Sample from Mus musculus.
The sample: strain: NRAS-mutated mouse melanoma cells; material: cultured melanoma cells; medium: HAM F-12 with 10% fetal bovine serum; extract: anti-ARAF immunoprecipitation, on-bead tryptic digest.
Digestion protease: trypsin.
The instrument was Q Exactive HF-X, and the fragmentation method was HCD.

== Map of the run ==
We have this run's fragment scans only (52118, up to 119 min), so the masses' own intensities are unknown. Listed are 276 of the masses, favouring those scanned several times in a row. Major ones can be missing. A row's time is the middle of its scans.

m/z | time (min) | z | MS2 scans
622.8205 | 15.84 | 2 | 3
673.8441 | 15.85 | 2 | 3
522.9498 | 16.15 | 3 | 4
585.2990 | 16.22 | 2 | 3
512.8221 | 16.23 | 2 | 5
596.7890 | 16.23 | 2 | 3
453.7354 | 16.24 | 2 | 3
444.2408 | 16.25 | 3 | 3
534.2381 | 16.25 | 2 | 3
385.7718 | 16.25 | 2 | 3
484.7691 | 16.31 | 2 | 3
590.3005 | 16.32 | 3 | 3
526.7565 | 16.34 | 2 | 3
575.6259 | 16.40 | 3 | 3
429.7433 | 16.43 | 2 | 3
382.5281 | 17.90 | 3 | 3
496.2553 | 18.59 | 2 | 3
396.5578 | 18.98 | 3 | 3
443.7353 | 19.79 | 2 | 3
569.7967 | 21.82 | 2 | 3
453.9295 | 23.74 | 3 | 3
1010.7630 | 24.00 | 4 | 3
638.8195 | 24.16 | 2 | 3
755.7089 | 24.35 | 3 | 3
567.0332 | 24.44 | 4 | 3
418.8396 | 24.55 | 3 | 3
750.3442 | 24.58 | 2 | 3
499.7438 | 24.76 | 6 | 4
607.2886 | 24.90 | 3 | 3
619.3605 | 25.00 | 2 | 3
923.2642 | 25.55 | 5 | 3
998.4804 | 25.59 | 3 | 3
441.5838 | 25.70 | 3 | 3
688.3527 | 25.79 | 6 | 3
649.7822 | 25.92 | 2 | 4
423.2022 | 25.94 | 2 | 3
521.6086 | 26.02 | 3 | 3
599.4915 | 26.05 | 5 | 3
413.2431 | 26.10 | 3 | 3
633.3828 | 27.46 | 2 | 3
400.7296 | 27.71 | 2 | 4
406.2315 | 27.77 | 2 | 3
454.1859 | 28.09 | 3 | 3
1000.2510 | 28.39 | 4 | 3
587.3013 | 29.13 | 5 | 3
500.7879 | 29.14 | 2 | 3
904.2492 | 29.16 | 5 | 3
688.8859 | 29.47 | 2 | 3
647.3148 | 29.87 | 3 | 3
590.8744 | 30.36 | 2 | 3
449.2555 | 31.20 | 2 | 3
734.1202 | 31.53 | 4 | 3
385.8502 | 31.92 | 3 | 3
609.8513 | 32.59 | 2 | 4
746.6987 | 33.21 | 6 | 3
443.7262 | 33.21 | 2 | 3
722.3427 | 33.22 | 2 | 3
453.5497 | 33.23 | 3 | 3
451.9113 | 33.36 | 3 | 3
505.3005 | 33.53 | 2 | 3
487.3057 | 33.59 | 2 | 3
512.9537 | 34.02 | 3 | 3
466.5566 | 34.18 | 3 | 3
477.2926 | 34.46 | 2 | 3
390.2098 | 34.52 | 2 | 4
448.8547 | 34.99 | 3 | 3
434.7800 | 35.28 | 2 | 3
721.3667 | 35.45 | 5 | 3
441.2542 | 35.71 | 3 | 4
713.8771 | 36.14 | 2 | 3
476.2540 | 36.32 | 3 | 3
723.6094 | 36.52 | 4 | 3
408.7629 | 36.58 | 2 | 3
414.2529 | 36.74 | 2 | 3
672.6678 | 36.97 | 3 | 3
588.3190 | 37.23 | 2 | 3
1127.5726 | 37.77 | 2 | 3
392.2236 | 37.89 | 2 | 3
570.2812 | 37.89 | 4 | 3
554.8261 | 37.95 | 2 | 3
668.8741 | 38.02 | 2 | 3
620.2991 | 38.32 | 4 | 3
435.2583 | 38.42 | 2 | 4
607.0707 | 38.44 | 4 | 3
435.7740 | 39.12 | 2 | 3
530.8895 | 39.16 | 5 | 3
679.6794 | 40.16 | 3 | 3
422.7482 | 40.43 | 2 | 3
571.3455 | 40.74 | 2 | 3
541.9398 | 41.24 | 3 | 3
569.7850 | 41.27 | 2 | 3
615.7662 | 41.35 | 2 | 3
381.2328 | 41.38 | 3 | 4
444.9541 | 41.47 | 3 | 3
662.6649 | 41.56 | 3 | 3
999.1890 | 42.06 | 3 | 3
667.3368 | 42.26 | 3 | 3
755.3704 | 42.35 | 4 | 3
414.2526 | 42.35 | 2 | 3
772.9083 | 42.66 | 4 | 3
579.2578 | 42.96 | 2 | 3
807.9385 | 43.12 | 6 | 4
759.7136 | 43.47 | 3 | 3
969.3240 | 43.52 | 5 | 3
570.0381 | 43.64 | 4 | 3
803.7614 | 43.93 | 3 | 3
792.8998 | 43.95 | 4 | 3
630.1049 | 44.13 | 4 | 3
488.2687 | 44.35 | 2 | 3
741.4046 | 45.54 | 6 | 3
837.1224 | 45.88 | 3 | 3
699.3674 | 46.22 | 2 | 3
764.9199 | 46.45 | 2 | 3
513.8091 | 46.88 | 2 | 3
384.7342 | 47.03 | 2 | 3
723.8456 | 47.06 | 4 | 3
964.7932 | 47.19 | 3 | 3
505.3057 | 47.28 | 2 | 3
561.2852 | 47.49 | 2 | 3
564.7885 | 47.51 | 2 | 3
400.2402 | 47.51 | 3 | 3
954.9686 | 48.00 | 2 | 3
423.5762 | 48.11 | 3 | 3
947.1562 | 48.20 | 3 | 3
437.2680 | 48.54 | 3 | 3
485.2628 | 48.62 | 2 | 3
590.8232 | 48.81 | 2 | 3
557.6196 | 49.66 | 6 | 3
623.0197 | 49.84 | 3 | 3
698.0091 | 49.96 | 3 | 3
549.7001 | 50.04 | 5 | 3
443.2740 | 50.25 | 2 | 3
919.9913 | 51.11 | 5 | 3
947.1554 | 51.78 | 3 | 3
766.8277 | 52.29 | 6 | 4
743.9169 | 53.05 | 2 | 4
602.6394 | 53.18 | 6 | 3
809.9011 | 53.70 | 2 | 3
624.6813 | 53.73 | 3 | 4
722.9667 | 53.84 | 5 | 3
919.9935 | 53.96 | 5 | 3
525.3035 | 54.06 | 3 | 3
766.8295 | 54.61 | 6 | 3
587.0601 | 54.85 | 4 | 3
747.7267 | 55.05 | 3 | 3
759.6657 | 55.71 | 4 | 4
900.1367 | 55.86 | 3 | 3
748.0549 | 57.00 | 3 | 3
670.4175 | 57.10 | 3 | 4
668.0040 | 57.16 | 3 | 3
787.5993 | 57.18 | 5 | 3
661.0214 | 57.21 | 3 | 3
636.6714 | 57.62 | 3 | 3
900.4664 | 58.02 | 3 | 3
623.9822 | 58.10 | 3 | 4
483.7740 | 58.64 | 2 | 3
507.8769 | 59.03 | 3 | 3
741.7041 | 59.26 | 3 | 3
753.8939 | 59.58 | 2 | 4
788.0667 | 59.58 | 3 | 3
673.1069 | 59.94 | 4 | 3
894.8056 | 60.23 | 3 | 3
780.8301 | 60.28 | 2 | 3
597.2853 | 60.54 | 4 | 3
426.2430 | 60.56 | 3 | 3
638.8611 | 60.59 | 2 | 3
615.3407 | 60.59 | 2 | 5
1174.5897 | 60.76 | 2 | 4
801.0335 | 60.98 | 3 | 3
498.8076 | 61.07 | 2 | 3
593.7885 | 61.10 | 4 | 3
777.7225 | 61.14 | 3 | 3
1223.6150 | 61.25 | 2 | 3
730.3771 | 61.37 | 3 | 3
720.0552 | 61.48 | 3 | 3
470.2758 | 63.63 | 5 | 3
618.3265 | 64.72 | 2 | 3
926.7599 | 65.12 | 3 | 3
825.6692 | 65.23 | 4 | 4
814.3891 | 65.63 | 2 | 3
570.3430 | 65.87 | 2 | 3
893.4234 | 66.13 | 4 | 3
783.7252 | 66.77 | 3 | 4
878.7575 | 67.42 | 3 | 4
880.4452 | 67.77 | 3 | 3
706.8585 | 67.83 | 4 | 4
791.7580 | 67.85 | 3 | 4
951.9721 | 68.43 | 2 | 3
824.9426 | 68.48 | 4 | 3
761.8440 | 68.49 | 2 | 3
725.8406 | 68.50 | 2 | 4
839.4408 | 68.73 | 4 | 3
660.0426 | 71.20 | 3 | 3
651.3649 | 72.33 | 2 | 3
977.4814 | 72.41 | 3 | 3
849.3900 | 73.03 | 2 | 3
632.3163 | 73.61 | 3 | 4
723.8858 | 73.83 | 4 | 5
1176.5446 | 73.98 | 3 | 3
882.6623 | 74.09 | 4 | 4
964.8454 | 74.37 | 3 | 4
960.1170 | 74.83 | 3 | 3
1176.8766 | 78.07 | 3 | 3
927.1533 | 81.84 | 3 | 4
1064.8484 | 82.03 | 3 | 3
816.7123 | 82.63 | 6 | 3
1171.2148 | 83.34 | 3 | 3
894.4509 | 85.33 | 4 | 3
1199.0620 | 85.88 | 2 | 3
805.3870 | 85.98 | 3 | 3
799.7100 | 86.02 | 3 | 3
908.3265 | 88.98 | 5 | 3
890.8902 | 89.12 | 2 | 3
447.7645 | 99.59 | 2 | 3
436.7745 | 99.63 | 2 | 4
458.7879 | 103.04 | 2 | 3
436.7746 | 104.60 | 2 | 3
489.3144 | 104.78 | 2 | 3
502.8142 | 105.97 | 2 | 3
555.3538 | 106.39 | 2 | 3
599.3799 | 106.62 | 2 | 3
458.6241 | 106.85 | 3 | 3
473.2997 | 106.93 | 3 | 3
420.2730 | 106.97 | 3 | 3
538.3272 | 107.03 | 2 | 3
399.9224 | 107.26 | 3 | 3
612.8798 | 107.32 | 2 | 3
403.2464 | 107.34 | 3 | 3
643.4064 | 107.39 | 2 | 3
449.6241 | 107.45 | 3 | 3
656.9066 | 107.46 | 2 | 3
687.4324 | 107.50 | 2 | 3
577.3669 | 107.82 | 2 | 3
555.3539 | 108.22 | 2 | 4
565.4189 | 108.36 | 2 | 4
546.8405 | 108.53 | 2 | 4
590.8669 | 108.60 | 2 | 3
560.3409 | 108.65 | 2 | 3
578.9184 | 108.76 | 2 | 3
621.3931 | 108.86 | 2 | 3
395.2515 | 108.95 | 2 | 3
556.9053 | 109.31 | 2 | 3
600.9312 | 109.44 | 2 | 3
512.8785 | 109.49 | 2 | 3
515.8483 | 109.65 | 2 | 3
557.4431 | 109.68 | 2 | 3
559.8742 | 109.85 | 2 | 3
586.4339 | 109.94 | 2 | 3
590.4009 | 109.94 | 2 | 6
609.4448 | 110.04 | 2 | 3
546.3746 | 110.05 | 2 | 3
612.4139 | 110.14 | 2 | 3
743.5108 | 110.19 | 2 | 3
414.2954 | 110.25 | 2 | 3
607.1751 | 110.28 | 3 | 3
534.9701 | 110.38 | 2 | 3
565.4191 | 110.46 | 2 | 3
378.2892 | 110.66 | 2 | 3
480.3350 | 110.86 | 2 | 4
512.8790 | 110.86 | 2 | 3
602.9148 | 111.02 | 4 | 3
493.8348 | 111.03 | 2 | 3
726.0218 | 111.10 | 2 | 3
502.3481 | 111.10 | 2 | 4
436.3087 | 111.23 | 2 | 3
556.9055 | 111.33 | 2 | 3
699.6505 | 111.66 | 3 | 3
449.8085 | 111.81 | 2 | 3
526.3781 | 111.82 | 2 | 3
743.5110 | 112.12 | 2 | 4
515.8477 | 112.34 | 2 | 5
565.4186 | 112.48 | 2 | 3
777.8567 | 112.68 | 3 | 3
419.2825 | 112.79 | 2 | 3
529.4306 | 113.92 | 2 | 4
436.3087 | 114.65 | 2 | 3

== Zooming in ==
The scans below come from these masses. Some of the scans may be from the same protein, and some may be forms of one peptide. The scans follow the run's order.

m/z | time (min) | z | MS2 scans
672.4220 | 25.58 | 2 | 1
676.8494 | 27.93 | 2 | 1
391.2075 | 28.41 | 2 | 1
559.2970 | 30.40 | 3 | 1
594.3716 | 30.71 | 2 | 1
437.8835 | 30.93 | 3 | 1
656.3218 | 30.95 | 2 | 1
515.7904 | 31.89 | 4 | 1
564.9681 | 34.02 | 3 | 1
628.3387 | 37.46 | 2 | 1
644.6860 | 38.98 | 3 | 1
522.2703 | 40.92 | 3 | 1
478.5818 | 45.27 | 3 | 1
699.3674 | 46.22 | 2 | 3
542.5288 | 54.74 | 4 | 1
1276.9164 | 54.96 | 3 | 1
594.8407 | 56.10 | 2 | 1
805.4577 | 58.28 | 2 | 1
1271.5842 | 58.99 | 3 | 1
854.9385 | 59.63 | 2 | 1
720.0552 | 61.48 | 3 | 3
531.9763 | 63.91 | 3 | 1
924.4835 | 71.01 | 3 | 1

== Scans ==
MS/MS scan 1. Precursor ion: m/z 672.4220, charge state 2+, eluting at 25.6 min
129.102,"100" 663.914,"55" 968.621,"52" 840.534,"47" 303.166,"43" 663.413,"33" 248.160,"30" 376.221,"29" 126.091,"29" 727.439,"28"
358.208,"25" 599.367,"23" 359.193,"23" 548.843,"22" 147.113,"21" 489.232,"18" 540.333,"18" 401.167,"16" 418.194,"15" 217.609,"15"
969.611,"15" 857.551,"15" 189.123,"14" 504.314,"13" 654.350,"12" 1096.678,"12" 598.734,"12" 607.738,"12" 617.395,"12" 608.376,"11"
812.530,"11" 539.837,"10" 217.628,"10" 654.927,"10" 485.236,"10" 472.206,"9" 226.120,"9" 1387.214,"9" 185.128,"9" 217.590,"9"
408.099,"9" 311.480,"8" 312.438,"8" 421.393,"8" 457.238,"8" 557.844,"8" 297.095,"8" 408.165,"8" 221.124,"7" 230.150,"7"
Fragment matches:
y1	147.113
y2	248.160
y3	376.221
y4	504.314
y5	617.395
b7	727.439
b8	840.534
b9	968.621
b10	1096.678
b10++	548.843
b11++	599.367
y1-H2O	129.102
y2-H2O	230.150
y3-H2O	358.208
y3-NH3	359.193
b10-H2O++	539.837
b10-NH3++	540.333
a8	812.530
precursor-H2O++	663.413
precursor-NH3++	663.914
Possible peptides:
1. RLVTTGVLKQTK, good

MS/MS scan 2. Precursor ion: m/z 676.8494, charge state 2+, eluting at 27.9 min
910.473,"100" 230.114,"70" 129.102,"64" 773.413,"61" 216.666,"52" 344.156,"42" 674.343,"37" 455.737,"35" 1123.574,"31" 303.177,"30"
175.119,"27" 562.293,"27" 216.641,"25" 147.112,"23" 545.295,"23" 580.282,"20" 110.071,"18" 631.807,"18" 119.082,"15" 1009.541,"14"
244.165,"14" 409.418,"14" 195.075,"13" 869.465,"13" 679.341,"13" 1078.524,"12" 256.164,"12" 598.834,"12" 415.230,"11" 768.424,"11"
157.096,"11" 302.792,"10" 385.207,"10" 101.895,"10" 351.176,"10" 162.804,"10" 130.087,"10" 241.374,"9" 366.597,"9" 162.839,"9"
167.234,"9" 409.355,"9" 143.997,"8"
Fragment matches:
y1	175.119
y2	303.177
y4	545.295
y5	674.343
y6	773.413
y7	910.473
y7++	455.737
y8	1009.541
y9	1123.574
y9++	562.293
b2	230.114
b3	344.156
b5	580.282
b6	679.341
internal NVH	351.176
imm(H)	110.071
Possible peptides:
1. TQNVHVEIEQR, firm

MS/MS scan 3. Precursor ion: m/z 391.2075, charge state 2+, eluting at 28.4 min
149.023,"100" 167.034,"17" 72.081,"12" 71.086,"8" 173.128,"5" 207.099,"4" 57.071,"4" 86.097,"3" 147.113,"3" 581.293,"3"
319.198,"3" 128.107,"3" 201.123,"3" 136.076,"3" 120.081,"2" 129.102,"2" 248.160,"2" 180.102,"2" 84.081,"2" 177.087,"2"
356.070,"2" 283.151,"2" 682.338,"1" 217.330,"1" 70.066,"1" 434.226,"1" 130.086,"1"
Fragment matches:
y1	147.113
y2	248.160
y3	319.198
y4	434.226
y5	581.293
y6	682.338
b2	201.123
y1-H2O	129.102
y1-NH3	130.086
a2	173.128
imm(V)	72.081
imm(K-NH3)	84.081
imm(F)	120.081
Possible peptides:
1. VTFDATK, firm

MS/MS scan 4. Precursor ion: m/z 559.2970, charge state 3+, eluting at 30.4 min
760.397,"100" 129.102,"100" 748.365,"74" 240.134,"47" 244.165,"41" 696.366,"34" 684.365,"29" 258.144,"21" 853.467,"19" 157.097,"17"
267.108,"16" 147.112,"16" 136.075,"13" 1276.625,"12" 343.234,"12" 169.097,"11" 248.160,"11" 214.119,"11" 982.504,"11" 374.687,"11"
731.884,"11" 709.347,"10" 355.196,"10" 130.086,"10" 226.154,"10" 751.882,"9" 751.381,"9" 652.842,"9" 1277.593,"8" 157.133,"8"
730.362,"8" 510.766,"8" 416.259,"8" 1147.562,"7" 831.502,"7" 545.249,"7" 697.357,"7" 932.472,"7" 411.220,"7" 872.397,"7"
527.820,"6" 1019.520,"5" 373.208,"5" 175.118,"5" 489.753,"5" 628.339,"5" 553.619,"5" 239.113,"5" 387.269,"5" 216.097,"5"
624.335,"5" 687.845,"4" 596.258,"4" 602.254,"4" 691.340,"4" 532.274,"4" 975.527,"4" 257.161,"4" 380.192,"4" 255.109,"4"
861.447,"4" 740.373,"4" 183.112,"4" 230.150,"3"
Fragment matches:
y1	147.112
y2	244.165
y3	373.208
y5	545.249
y11++	624.335
y12++	652.842
y13++	696.366
y14++	731.884
y15++	760.397
b2	157.097
b3	214.119
y1-NH3	130.086
y2-H2O	226.154
y3-H2O	355.196
y13-NH3++	687.845
y15-H2O++	751.381
y15-NH3++	751.882
a2	129.102
precursor-NH3+++	553.619
internal GAS	216.097
internal AKG	257.161
Possible peptides:
1. GVGASGSFRLAKGDEPK, firm
Probably co-isolated: HEIESLYTK [z=2] - y2 248.160, b2 267.108, b3 380.192, y3 411.220, b6 709.347, y7 853.467, y8 982.504

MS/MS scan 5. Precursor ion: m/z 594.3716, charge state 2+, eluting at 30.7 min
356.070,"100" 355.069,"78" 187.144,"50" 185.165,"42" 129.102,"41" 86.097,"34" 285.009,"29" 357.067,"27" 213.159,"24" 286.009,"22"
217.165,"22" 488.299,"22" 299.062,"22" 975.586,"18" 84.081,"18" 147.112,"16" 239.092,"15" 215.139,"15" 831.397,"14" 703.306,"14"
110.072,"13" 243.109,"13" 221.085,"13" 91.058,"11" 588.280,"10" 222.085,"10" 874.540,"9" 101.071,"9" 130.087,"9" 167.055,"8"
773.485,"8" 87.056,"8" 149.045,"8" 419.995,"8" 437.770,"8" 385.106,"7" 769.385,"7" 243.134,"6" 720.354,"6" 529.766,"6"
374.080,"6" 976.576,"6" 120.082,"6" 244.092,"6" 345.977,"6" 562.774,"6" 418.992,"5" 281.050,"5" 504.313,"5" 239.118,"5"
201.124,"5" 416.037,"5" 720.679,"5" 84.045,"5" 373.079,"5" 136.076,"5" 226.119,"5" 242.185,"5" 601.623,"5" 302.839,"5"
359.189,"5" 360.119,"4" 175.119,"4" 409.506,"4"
Fragment matches:
y1	147.112
y4	504.313
y7	773.485
y8	874.540
y8++	437.770
y9	975.586
y9++	488.299
b2	213.159
y1-H2O	129.102
y1-NH3	130.087
y3-NH3	359.189
a2	185.165
imm(Q-NH3)	84.045
imm(K-NH3)	84.081
imm(L/I)	86.097
imm(Q)	101.071
Possible peptides:
1. LVTTGVLKQTK, firm

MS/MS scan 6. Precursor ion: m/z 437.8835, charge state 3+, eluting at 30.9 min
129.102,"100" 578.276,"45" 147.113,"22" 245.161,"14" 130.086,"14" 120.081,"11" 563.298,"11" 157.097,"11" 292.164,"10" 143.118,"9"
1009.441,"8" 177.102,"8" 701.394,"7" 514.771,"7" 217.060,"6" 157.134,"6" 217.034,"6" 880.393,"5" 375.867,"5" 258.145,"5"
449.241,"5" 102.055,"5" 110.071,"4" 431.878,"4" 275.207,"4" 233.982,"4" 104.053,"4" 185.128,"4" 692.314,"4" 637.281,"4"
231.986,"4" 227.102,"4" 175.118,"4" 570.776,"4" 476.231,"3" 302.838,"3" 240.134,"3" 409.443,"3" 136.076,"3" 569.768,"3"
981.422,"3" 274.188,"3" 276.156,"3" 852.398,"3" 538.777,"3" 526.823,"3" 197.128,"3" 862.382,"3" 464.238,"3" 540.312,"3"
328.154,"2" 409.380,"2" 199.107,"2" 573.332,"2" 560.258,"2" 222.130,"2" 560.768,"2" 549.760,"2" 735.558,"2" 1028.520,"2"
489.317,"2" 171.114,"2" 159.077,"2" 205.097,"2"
Fragment matches:
y1	147.113
y2	276.156
y4	464.238
y8++	476.231
y9++	549.760
y10++	578.276
b2	157.097
y1-NH3	130.086
y2-H2O	258.145
y10-NH3++	569.768
a2	129.102
precursor-H2O+++	431.878
internal GF-CO	177.102
internal GF	205.097
imm(E)	102.055
imm(M)	104.053
imm(F)	120.081
Possible peptides:
1. GVGFARMESTEK, firm

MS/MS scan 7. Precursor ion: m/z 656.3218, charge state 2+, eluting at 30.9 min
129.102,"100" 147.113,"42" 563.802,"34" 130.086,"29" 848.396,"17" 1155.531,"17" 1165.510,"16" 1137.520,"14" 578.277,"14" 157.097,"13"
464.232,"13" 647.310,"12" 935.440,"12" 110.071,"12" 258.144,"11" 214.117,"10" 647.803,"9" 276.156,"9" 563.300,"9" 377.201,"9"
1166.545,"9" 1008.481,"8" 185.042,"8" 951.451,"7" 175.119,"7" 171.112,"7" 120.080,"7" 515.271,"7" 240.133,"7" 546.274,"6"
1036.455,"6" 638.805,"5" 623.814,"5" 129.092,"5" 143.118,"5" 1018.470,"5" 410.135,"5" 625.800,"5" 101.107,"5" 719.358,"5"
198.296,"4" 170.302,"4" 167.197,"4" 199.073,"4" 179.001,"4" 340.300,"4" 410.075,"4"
The same neutral mass as scan 6, at another charge and at about the same time. Shared peaks include that scan's b2, y1, y2, y4 and y10++.
Fragment matches:
y1	147.113
y2	276.156
y3	377.201
y4	464.232
y8	951.451
y10	1155.531
y10++	578.277
b2	157.097
b3	214.117
b7	719.358
b8	848.396
b9	935.440
b11	1165.510
y1-NH3	130.086
y2-H2O	258.144
y10-H2O	1137.520
b10-H2O	1018.470
a2	129.102
precursor-H2O++	647.310
precursor-NH3++	647.803
imm(K)	101.107
imm(F)	120.080
Possible peptides:
1. GVGFARMESTEK, firm

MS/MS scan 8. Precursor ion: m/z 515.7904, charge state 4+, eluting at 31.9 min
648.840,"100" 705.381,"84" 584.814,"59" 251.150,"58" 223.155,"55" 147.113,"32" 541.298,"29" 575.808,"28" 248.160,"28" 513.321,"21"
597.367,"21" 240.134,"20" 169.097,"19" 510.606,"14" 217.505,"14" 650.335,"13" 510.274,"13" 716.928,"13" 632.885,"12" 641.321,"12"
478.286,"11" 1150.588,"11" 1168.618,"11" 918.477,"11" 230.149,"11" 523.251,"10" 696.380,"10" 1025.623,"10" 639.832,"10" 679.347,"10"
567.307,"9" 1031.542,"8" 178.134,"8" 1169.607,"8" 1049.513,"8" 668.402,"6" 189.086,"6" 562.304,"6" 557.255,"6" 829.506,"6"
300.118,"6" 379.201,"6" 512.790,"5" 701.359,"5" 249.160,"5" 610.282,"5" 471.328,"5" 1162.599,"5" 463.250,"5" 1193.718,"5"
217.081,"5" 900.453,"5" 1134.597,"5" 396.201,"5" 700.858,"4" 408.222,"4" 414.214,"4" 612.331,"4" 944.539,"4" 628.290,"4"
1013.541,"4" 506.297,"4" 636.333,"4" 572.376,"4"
Fragment matches:
y1	147.113
y4	471.328
y5	572.376
y7	829.506
y9	1025.623
y9++	513.321
y11	1193.718
y11++	597.367
y12++	632.885
y13++	668.402
y14++	716.928
y14+++	478.286
b2	217.081
b6	557.255
b7	628.290
b3-H2O	300.118
b7-H2O	610.282
a2	189.086
Possible peptides:
1. SETAPAAPAAPAPVEKTPVKK, firm
Probably co-isolated: HLYLRGGAGVGSMTK [z=3] - y2 248.160, b2 251.150, y3 379.201, b3 414.214, y5 523.251, y7 679.347, b12 1168.618

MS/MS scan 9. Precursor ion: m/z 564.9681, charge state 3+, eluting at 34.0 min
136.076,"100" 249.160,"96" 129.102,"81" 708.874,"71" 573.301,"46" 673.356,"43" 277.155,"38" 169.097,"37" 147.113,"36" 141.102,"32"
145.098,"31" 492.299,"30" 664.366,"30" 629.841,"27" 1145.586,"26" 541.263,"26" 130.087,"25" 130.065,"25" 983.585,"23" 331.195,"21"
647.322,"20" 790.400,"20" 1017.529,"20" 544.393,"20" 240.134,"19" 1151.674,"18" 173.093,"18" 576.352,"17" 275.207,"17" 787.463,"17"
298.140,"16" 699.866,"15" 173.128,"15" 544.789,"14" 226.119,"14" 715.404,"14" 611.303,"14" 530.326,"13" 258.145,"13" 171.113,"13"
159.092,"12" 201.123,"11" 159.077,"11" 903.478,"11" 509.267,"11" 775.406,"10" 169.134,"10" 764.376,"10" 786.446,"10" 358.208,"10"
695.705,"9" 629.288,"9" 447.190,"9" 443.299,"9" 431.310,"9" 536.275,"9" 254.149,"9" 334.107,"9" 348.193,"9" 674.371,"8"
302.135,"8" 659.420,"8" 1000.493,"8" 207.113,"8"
Fragment matches:
y1	147.113
y2	275.207
y3	431.310
y4	544.393
y5	659.420
y7	903.478
y8	1017.529
y8++	509.267
y9++	544.789
y10	1145.586
y10++	573.301
y11++	629.841
y12++	673.356
y13++	708.874
b2	277.155
b3	348.193
b8	790.400
y1-H2O	129.102
y1-NH3	130.087
y8-NH3	1000.493
y9-NH3++	536.275
y13-H2O++	699.866
a2	249.160
internal AS	159.077
internal LG	171.113
internal SL-CO	173.128
internal SL	201.123
internal SLG-H2O	240.134
internal SLG	258.145
imm(Y)	136.076
Possible peptides:
1. LYASLGANDEDIRKK, firm

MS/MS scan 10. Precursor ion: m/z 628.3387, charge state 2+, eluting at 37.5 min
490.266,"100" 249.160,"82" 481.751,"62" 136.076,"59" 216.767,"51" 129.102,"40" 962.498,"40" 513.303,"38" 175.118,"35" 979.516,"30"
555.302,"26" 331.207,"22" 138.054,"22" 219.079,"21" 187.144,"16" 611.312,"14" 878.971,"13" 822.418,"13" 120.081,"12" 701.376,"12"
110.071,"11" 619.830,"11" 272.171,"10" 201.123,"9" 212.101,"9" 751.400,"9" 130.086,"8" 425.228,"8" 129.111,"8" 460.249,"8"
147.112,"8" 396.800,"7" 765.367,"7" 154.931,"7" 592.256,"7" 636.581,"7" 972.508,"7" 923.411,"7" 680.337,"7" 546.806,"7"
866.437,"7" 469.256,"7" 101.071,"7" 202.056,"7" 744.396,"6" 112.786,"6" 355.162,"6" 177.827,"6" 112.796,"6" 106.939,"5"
Fragment matches:
y1	175.118
y2	272.171
y4	555.302
y8	979.516
y8++	490.266
y9++	546.806
b6	701.376
y6-NH3	751.400
y8-NH3	962.498
y8-NH3++	481.751
a2	249.160
precursor-NH3++	619.830
internal PN	212.101
internal PNGR	425.228
imm(Y)	136.076
Possible peptides:
1. YIPNGRPWPR, firm

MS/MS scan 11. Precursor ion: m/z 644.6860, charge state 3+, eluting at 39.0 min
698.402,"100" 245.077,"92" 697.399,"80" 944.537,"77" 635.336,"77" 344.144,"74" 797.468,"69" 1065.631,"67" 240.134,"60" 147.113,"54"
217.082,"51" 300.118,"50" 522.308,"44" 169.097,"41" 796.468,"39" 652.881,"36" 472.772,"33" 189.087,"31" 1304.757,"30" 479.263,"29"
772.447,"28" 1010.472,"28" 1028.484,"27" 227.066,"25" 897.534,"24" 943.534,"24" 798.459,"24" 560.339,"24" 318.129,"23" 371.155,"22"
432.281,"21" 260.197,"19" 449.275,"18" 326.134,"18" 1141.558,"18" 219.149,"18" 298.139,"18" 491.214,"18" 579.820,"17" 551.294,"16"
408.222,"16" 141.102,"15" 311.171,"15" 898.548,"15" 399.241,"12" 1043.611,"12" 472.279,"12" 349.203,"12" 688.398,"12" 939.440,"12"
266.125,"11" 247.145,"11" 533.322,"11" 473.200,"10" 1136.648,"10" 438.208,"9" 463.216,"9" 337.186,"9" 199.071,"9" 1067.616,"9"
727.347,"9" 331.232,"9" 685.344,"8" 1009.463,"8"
Compared with scan 8, this peptide measures about 128.10 Da lighter. The peaks in common include scan 8's b2 and y1. Shifted by that mass, divided by the ion's charge: scan 8's y9 to 897.534 (y8 here), y9++ to 449.275 (y8++ here), y11 to 1065.631 (y10 here), y11++ to 533.322 (y10++ here), y14++ to 652.881 (y13++ here).
Fragment matches:
y1	147.113
y8	897.534
y8++	449.275
y10	1065.631
y10++	533.322
y13	1304.757
y13++	652.881
y14++	688.398
y16++	772.447
b2	217.082
b3	318.129
b2-H2O	199.071
b3-H2O	300.118
b4-H2O	371.155
a2	189.087
internal APA	240.134
internal APAA	311.171
internal PAAP	337.186
internal PAAPA	408.222
internal PAAPAA	479.263
Possible peptides:
1. SETAPAAPAAPAPVEKTPVK, good
Probably co-isolated: EDVFVHQTAIK [z=2] - b2 245.077, y2 260.197, y3 331.232, b3 344.144, y4 432.281, b4 491.214, y5 560.339, y6 697.399, y7 796.468, y8 943.534

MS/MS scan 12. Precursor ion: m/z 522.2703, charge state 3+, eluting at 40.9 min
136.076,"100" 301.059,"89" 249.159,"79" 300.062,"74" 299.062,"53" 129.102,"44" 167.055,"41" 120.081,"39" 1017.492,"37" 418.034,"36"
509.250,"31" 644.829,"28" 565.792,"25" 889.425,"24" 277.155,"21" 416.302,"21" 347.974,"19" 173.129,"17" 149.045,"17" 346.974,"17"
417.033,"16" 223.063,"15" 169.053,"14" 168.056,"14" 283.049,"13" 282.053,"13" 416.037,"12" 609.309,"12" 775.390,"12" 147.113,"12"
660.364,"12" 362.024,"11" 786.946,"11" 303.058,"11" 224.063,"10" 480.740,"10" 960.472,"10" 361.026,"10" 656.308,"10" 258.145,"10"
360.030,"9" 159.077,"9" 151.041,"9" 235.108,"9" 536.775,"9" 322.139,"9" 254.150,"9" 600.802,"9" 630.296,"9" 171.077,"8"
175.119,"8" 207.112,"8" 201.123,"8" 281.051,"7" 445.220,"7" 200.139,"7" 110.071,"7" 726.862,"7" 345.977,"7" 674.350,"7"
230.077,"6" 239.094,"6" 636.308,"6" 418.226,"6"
Against scan 9, the neutral mass is about 128.09 Da lighter. Recurring here: that scan's b2 and y1. Shifted by that mass, divided by the ion's charge: scan 9's y4 to 416.302 (y3 here), y7 to 775.390 (y6 here), y8 to 889.425 (y7 here), y8++ to 445.220 (y7++ here), y9++ to 480.740 (y8++ here).
Fragment matches:
y1	147.113
y3	416.302
y5	660.364
y6	775.390
y7	889.425
y7++	445.220
y8	960.472
y8++	480.740
y9	1017.492
y9++	509.250
y10++	565.792
y11++	609.309
y12++	644.829
b2	277.155
y1-H2O	129.102
y3-NH3++	200.139
y11-NH3++	600.802
y12-NH3++	636.308
a2	249.159
internal SLG	258.145
internal YAS	322.139
imm(Y)	136.076
Possible peptides:
1. LYASLGANDEDIRK, firm

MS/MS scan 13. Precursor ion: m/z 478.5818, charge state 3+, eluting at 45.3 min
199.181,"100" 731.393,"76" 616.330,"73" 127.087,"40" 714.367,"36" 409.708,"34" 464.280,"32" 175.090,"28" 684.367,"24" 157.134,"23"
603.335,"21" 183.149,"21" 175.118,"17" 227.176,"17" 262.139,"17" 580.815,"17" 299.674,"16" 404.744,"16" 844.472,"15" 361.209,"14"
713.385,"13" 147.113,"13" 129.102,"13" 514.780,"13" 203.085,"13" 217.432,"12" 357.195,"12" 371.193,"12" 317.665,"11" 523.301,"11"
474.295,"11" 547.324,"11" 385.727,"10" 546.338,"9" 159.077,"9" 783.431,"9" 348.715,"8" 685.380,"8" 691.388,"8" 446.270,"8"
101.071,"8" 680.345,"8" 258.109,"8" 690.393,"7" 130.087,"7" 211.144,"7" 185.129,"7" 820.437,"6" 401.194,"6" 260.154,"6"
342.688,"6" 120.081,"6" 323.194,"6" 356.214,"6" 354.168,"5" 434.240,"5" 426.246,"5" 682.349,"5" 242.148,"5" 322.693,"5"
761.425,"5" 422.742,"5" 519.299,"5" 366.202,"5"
Fragment matches:
y1	175.118
y4	446.270
y6	690.393
y7	761.425
y11++	580.815
y12++	616.330
b2	203.085
a2	175.090
imm(F)	120.081
Possible peptides:
1. AMAGARDAPFSALR, good
Probably co-isolated: LIQEIVDK [z=2] - y1 147.113, b2 227.176, y2 262.139, y3 361.209, y4 474.295, y5 603.335, y6 731.393, y7 844.472

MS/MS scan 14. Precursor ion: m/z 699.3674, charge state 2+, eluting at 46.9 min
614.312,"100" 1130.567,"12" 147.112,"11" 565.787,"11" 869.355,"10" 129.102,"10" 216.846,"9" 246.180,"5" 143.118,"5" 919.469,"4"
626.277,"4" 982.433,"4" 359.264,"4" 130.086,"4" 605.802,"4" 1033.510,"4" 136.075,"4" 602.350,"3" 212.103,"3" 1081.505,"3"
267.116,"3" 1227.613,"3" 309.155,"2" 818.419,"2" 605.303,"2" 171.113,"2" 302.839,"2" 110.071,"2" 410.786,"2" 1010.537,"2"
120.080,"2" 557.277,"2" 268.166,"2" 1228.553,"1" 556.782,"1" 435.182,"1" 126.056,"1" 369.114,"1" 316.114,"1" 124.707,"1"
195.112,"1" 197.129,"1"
Fragment matches:
y1	147.112
y2	246.180
y3	359.264
y5	602.350
y7	818.419
y8	919.469
y9	1033.510
y10	1130.567
y10++	565.787
y11	1227.613
y11++	614.312
b2	171.113
b3	268.166
y1-H2O	129.102
y1-NH3	130.086
y10-H2O++	556.782
y10-NH3++	557.277
y11-H2O++	605.303
y11-NH3++	605.802
a2	143.118
internal PP	195.112
internal PN	212.103
internal PPN	309.155
internal PPNTTD	626.277
Possible peptides:
1. GLPPNTTDQDLVK, firm

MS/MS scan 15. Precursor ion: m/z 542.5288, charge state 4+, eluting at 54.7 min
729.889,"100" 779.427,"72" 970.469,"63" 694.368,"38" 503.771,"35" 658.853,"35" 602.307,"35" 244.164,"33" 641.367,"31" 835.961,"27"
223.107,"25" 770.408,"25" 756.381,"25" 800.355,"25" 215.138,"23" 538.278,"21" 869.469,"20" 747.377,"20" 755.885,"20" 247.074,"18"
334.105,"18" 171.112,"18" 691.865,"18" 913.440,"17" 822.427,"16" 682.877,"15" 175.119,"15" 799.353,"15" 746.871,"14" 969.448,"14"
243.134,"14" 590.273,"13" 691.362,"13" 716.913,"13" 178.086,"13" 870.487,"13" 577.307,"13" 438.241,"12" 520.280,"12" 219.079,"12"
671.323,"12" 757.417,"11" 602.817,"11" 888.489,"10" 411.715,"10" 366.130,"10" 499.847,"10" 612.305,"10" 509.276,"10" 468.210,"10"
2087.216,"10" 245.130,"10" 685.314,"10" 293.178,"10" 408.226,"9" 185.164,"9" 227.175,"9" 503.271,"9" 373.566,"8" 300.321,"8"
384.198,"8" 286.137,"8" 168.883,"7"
Fragment matches:
y1	175.119
y7	747.377
y8++	438.241
y10++	538.278
y11++	602.307
y12++	658.853
y13++	694.368
y14++	729.889
y15++	779.427
y16++	835.961
b3	366.130
y15-H2O++	770.408
a2	223.107
internal SDM	334.105
Possible peptides:
1. YSDMIVAAIQAEKNRAGSSR, firm

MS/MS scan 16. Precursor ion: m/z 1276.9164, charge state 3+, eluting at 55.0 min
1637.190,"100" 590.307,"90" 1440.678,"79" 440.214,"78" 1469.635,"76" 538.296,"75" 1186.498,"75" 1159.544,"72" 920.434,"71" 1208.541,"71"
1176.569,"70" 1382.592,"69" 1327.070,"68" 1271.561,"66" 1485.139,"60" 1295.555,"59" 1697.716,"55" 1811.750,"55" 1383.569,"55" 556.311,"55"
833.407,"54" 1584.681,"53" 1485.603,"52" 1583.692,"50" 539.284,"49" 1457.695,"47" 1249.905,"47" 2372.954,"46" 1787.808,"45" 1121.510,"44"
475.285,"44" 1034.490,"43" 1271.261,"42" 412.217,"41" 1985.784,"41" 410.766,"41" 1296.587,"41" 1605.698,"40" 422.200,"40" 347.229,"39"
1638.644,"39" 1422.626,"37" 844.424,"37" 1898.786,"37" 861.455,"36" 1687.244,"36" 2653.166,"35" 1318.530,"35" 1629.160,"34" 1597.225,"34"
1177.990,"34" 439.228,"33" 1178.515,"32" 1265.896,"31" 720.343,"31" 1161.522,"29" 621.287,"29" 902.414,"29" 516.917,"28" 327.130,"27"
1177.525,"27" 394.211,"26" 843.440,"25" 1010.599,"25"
Fragment matches:
y3	347.229
y4	475.285
y5	590.307
y7	833.407
y8	920.434
y9	1034.490
y10	1121.510
y11	1208.541
y12	1295.555
y13	1382.592
y14	1469.635
y15	1583.692
y16	1697.716
y17	1811.750
y18	1898.786
y19	1985.784
y23++	1186.498
y26	2653.166
y26++	1327.070
y32++	1637.190
b5	556.311
b8	861.455
b11	1176.569
b14	1457.695
y8-H2O	902.414
y23-H2O++	1177.525
y23-NH3++	1177.990
b3-NH3	327.130
b4-H2O	439.228
b4-NH3	440.214
b5-H2O	538.296
b5-NH3	539.284
b8-H2O	843.440
b8-NH3	844.424
b11-NH3	1159.544
b14-NH3	1440.678
b14-H2O++	720.343
precursor-NH3+++	1271.261
Possible peptides:
1. QQSLVPAHPM[Oxidation]APPSPSTTSSNNNSSSSSNSGWDQLSK, firm

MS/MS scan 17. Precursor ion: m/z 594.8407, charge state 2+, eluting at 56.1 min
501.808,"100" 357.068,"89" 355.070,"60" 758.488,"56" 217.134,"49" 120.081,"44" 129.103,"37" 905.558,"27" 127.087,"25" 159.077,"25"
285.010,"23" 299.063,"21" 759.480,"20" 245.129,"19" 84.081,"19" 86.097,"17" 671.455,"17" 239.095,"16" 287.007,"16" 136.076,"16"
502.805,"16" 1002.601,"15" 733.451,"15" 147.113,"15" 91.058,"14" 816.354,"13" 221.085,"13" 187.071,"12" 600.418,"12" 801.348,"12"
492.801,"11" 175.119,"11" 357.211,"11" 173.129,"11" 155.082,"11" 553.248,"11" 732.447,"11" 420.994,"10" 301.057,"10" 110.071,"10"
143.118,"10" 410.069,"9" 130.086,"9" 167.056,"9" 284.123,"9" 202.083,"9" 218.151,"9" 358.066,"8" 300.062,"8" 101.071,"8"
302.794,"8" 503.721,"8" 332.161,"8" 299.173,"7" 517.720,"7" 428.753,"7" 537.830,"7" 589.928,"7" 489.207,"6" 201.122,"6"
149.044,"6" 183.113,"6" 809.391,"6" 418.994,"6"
Fragment matches:
y1	147.113
y2	218.151
y5	600.418
y6	671.455
y7	758.488
y8	905.558
y9	1002.601
y9++	501.808
b2	187.071
b3	284.123
y1-H2O	129.103
y1-NH3	130.086
y2-NH3	201.122
y9-H2O++	492.801
a2	159.077
internal PFS	332.161
imm(K-NH3)	84.081
imm(L/I)	86.097
imm(F)	120.081
Possible peptides:
1. DAPFSALRIAK, firm

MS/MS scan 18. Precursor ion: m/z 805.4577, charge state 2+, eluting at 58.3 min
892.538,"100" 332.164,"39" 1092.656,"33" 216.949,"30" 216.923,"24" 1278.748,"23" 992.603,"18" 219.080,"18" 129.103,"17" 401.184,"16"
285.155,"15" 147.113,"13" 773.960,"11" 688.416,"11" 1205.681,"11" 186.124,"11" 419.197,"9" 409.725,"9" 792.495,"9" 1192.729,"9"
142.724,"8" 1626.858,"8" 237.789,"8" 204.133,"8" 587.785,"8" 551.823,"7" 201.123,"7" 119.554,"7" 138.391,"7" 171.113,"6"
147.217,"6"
Fragment matches:
y1	147.113
y2	204.133
y8	892.538
y10	1092.656
y12	1278.748
b2	219.080
b3	332.164
b4	419.197
y1-H2O	129.103
y2-H2O	186.124
b4-H2O	401.184
internal IS	201.123
Possible peptides:
1. M[Oxidation]AISVSLPPLRQPGK, firm

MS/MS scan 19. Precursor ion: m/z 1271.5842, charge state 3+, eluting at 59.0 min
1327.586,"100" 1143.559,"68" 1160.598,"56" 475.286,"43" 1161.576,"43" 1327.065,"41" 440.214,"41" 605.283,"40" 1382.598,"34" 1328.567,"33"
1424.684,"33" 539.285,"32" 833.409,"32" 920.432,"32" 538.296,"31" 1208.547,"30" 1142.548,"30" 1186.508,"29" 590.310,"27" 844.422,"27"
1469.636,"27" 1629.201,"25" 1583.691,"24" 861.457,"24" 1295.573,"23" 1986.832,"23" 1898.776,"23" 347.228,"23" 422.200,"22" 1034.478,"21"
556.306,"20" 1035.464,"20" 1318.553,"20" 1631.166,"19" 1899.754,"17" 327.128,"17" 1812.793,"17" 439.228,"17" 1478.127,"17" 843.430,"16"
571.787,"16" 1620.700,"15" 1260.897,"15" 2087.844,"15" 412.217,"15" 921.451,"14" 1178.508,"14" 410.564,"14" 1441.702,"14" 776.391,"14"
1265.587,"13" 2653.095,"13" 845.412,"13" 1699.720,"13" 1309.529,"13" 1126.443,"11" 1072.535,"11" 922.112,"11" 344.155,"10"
Against scan 16, the neutral mass is about 16.00 Da lighter. The peaks in common include that scan's y11, y12, y13, y14, y15, y18, y23++ and y26++. Shifted by that mass, divided by the ion's charge: scan 16's b11 to 1160.598, b14 to 1441.702, y32++ to 1629.201.
Fragment matches:
y3	347.228
y4	475.286
y5	590.310
y6	776.391
y7	833.409
y8	920.432
y9	1034.478
y11	1208.547
y12	1295.573
y13	1382.598
y14	1469.636
y15	1583.691
y18	1898.776
y23++	1186.508
y26	2653.095
y26++	1327.065
y32++	1629.201
b3	344.155
b5	556.306
b8	861.457
b11	1160.598
b14	1441.702
y26-NH3++	1318.553
y32-NH3++	1620.700
b3-NH3	327.128
b4-H2O	439.228
b4-NH3	440.214
b5-H2O	538.296
b5-NH3	539.285
b8-H2O	843.430
b8-NH3	844.422
b10-NH3	1072.535
b11-H2O	1142.548
b11-NH3	1143.559
b11-H2O++	571.787
b14-NH3	1424.684
precursor-H2O+++	1265.587
internal PAHPMA	605.283
Possible peptides:
1. QQSLVPAHPMAPPSPSTTSSNNNSSSSSNSGWDQLSK, firm

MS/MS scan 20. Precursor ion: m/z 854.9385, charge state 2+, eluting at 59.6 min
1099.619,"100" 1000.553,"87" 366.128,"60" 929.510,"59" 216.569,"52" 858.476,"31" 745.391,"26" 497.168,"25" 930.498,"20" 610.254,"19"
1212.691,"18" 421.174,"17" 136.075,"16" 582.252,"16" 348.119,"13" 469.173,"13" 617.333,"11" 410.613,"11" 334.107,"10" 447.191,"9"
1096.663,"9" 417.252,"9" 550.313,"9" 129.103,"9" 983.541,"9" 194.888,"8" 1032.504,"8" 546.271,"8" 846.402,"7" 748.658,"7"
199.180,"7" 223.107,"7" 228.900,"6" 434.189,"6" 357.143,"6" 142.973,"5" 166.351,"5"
Fragment matches:
y3	417.252
y5	617.333
y6	745.391
y7	858.476
y8	929.510
y9	1000.553
y10	1099.619
y10++	550.313
y11	1212.691
b3	366.128
b4	497.168
b5	610.254
b3-H2O	348.119
a2	223.107
a4	469.173
internal SDM	334.107
internal SDMI	447.191
imm(Y)	136.075
Possible peptides:
1. YSDMIVAAIQAEKNR, firm

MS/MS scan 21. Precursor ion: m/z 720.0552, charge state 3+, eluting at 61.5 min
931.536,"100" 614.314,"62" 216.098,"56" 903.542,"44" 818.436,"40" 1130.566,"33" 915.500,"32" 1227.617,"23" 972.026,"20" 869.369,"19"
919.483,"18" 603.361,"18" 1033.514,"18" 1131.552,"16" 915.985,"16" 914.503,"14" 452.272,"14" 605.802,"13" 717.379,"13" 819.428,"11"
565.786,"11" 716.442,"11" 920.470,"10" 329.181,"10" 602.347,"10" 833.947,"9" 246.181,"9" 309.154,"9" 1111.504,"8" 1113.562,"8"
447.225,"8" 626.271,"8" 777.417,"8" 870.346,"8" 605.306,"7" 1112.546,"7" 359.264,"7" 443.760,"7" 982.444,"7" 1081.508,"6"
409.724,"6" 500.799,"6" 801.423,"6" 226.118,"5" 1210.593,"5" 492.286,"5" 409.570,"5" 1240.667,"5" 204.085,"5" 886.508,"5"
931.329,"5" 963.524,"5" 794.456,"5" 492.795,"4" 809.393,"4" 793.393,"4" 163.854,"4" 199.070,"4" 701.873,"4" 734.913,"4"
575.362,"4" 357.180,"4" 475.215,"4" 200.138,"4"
Relative to scan 14, the neutral mass is about 760.42 Da heavier. Shared peaks include scan 14's y3, y5, y8, y9, y10, y10++, y11 and y11++. Shifted by that mass: that scan's b2 to 931.536 (b8 here).
Fragment matches:
y2	246.181
y3	359.264
y5	602.347
y6	717.379
y8	919.483
y9	1033.514
y10	1130.566
y10++	565.786
y11	1227.617
y11++	614.314
y14++	777.417
y15++	833.947
y16++	915.500
y17++	972.026
b2	216.098
b3	329.181
b7++	409.724
b8	931.536
y10-H2O	1112.546
y11-NH3	1210.593
y11-H2O++	605.306
y11-NH3++	605.802
y17-NH3++	963.524
b2-NH3	199.070
b4-NH3	475.215
b7-NH3	801.423
b8-NH3	914.503
a8	903.542
internal PPN	309.154
Possible peptides:
1. TNLYIRGLPPNTTDQDLVK, firm

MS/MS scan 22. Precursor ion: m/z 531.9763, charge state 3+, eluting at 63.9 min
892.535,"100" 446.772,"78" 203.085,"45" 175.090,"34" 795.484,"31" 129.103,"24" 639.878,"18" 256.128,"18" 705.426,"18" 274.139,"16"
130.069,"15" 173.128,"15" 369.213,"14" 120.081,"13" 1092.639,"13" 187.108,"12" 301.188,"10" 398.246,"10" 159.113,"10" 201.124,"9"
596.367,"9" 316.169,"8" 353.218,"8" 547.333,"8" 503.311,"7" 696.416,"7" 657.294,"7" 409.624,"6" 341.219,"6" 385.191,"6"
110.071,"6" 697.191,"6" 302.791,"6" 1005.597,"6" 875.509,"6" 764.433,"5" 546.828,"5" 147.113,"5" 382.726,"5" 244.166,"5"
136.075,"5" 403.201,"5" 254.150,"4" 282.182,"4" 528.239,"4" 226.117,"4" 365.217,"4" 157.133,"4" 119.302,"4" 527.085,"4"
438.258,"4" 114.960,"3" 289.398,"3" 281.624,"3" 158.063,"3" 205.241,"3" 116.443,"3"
Against scan 18, this peptide measures about 15.99 Da lighter. Recurring here: that scan's y1, y8 and y10. Shifted by that mass: scan 18's b2 to 203.085, b3 to 316.169, b4 to 403.201.
Fragment matches:
y1	147.113
y3	301.188
y7	795.484
y7++	398.246
y8	892.535
y8++	446.772
y9++	503.311
y10	1092.639
y10++	546.828
y11++	596.367
y12++	639.878
y13++	696.416
b2	203.085
b3	316.169
b4	403.201
y1-H2O	129.103
y2-NH3	187.108
y8-NH3	875.509
y8-NH3++	438.258
b4-H2O	385.191
a2	175.090
internal IS-CO	173.128
internal IS	201.124
internal QP	226.117
internal SVS-H2O	256.128
internal SVS	274.139
Possible peptides:
1. MAISVSLPPLRQPGK, firm

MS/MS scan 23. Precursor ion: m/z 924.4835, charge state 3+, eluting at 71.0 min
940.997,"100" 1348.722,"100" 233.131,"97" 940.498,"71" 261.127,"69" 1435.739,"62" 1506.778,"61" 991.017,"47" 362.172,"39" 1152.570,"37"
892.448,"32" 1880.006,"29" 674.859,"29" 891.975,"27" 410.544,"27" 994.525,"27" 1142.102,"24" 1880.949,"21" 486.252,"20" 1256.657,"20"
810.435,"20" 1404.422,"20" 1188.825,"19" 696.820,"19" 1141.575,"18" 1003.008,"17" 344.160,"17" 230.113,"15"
Fragment matches:
y8	994.525
y12	1348.722
y12++	674.859
y13	1435.739
y14	1506.778
y15++	810.435
y16++	891.975
y17	1880.006
y17++	940.498
y18++	991.017
b2	261.127
b3	362.172
b8	892.448
b10	1152.570
b3-H2O	344.160
a2	233.131
internal TQ	230.113
y17++ M+1	940.997
Possible peptides:
1. M[Oxidation]ITQTSLTPYIASPVSAYQVAKETR, good

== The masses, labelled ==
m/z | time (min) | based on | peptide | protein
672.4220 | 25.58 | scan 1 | RLVTTGVLKQTK | H1-0
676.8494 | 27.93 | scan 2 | TQNVHVEIEQR | Mprip
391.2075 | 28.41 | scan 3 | VTFDATK | Akap17a
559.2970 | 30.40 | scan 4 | GVGASGSFRLAKGDEPK | H1-0
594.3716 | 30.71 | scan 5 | LVTTGVLKQTK | H1-0
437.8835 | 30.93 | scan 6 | GVGFARMESTEK | Rbms1 (or a close relative)
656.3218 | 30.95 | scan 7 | GVGFARMESTEK | Rbms1 (or a close relative)
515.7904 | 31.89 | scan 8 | SETAPAAPAAPAPVEKTPVKK | H1-3
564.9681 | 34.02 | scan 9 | LYASLGANDEDIRKK | Armc8 (or a close relative)
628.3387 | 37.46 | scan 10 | YIPNGRPWPR | Rbms1
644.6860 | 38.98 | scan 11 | SETAPAAPAAPAPVEKTPVK | H1-3
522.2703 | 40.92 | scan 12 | LYASLGANDEDIRK | Armc8 (or a close relative)
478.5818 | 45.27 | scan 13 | AMAGARDAPFSALR | Akap17a
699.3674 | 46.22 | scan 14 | GLPPNTTDQDLVK | Rbms1
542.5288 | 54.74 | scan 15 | YSDMIVAAIQAEKNRAGSSR | H1-0
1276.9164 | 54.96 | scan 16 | QQSLVPAHPM[Oxidation]APPSPSTTSSNNNSSSSSNSGWDQLSK | a variant or close relative of Rbms1
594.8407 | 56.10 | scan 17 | DAPFSALRIAK | Akap17a
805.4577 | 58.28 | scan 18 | M[Oxidation]AISVSLPPLRQPGK | Akap17a
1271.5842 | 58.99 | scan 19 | QQSLVPAHPMAPPSPSTTSSNNNSSSSSNSGWDQLSK | a variant or close relative of Rbms1
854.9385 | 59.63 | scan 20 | YSDMIVAAIQAEKNR | H1-0
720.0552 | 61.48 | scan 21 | TNLYIRGLPPNTTDQDLVK | Rbms1
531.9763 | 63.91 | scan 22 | MAISVSLPPLRQPGK | Akap17a
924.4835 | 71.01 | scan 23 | M[Oxidation]ITQTSLTPYIASPVSAYQVAKETR | a variant or close relative of Rbms1

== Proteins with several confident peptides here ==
- Scans 1, 4, 5, 15 and 20: 5 peptides of Histone H1.0 (H1-0, P10922). These scans cover residues 28-47 and 74-102 of its 194 residues.
- Scans 3, 13, 17, 18 and 22: 4 peptides of A-kinase anchoring protein 17A (Akap17a, A0AAA9WW07). These scans cover residues 30-44, 57-73 and 311-317 of its 717 residues.
- Scans 6, 7, 10, 14, 16, 19, 21 and 23: 6 peptides of RNA-binding motif, single-stranded-interacting protein 1 (Rbms1, Q91W59) or of its close relatives.
- Scans 8 and 11: 2 peptides of Histone H1.3 (H1-3, P43277). These scans cover residues 2-22 of its 221 residues.
- Scans 9 and 12: 2 peptides of Isoform 2 of Armadillo repeat-containing protein 8 (Armc8, Q9DBR3-2). These scans cover residues 364-378 of its 399 residues. Each could also come from a close relative.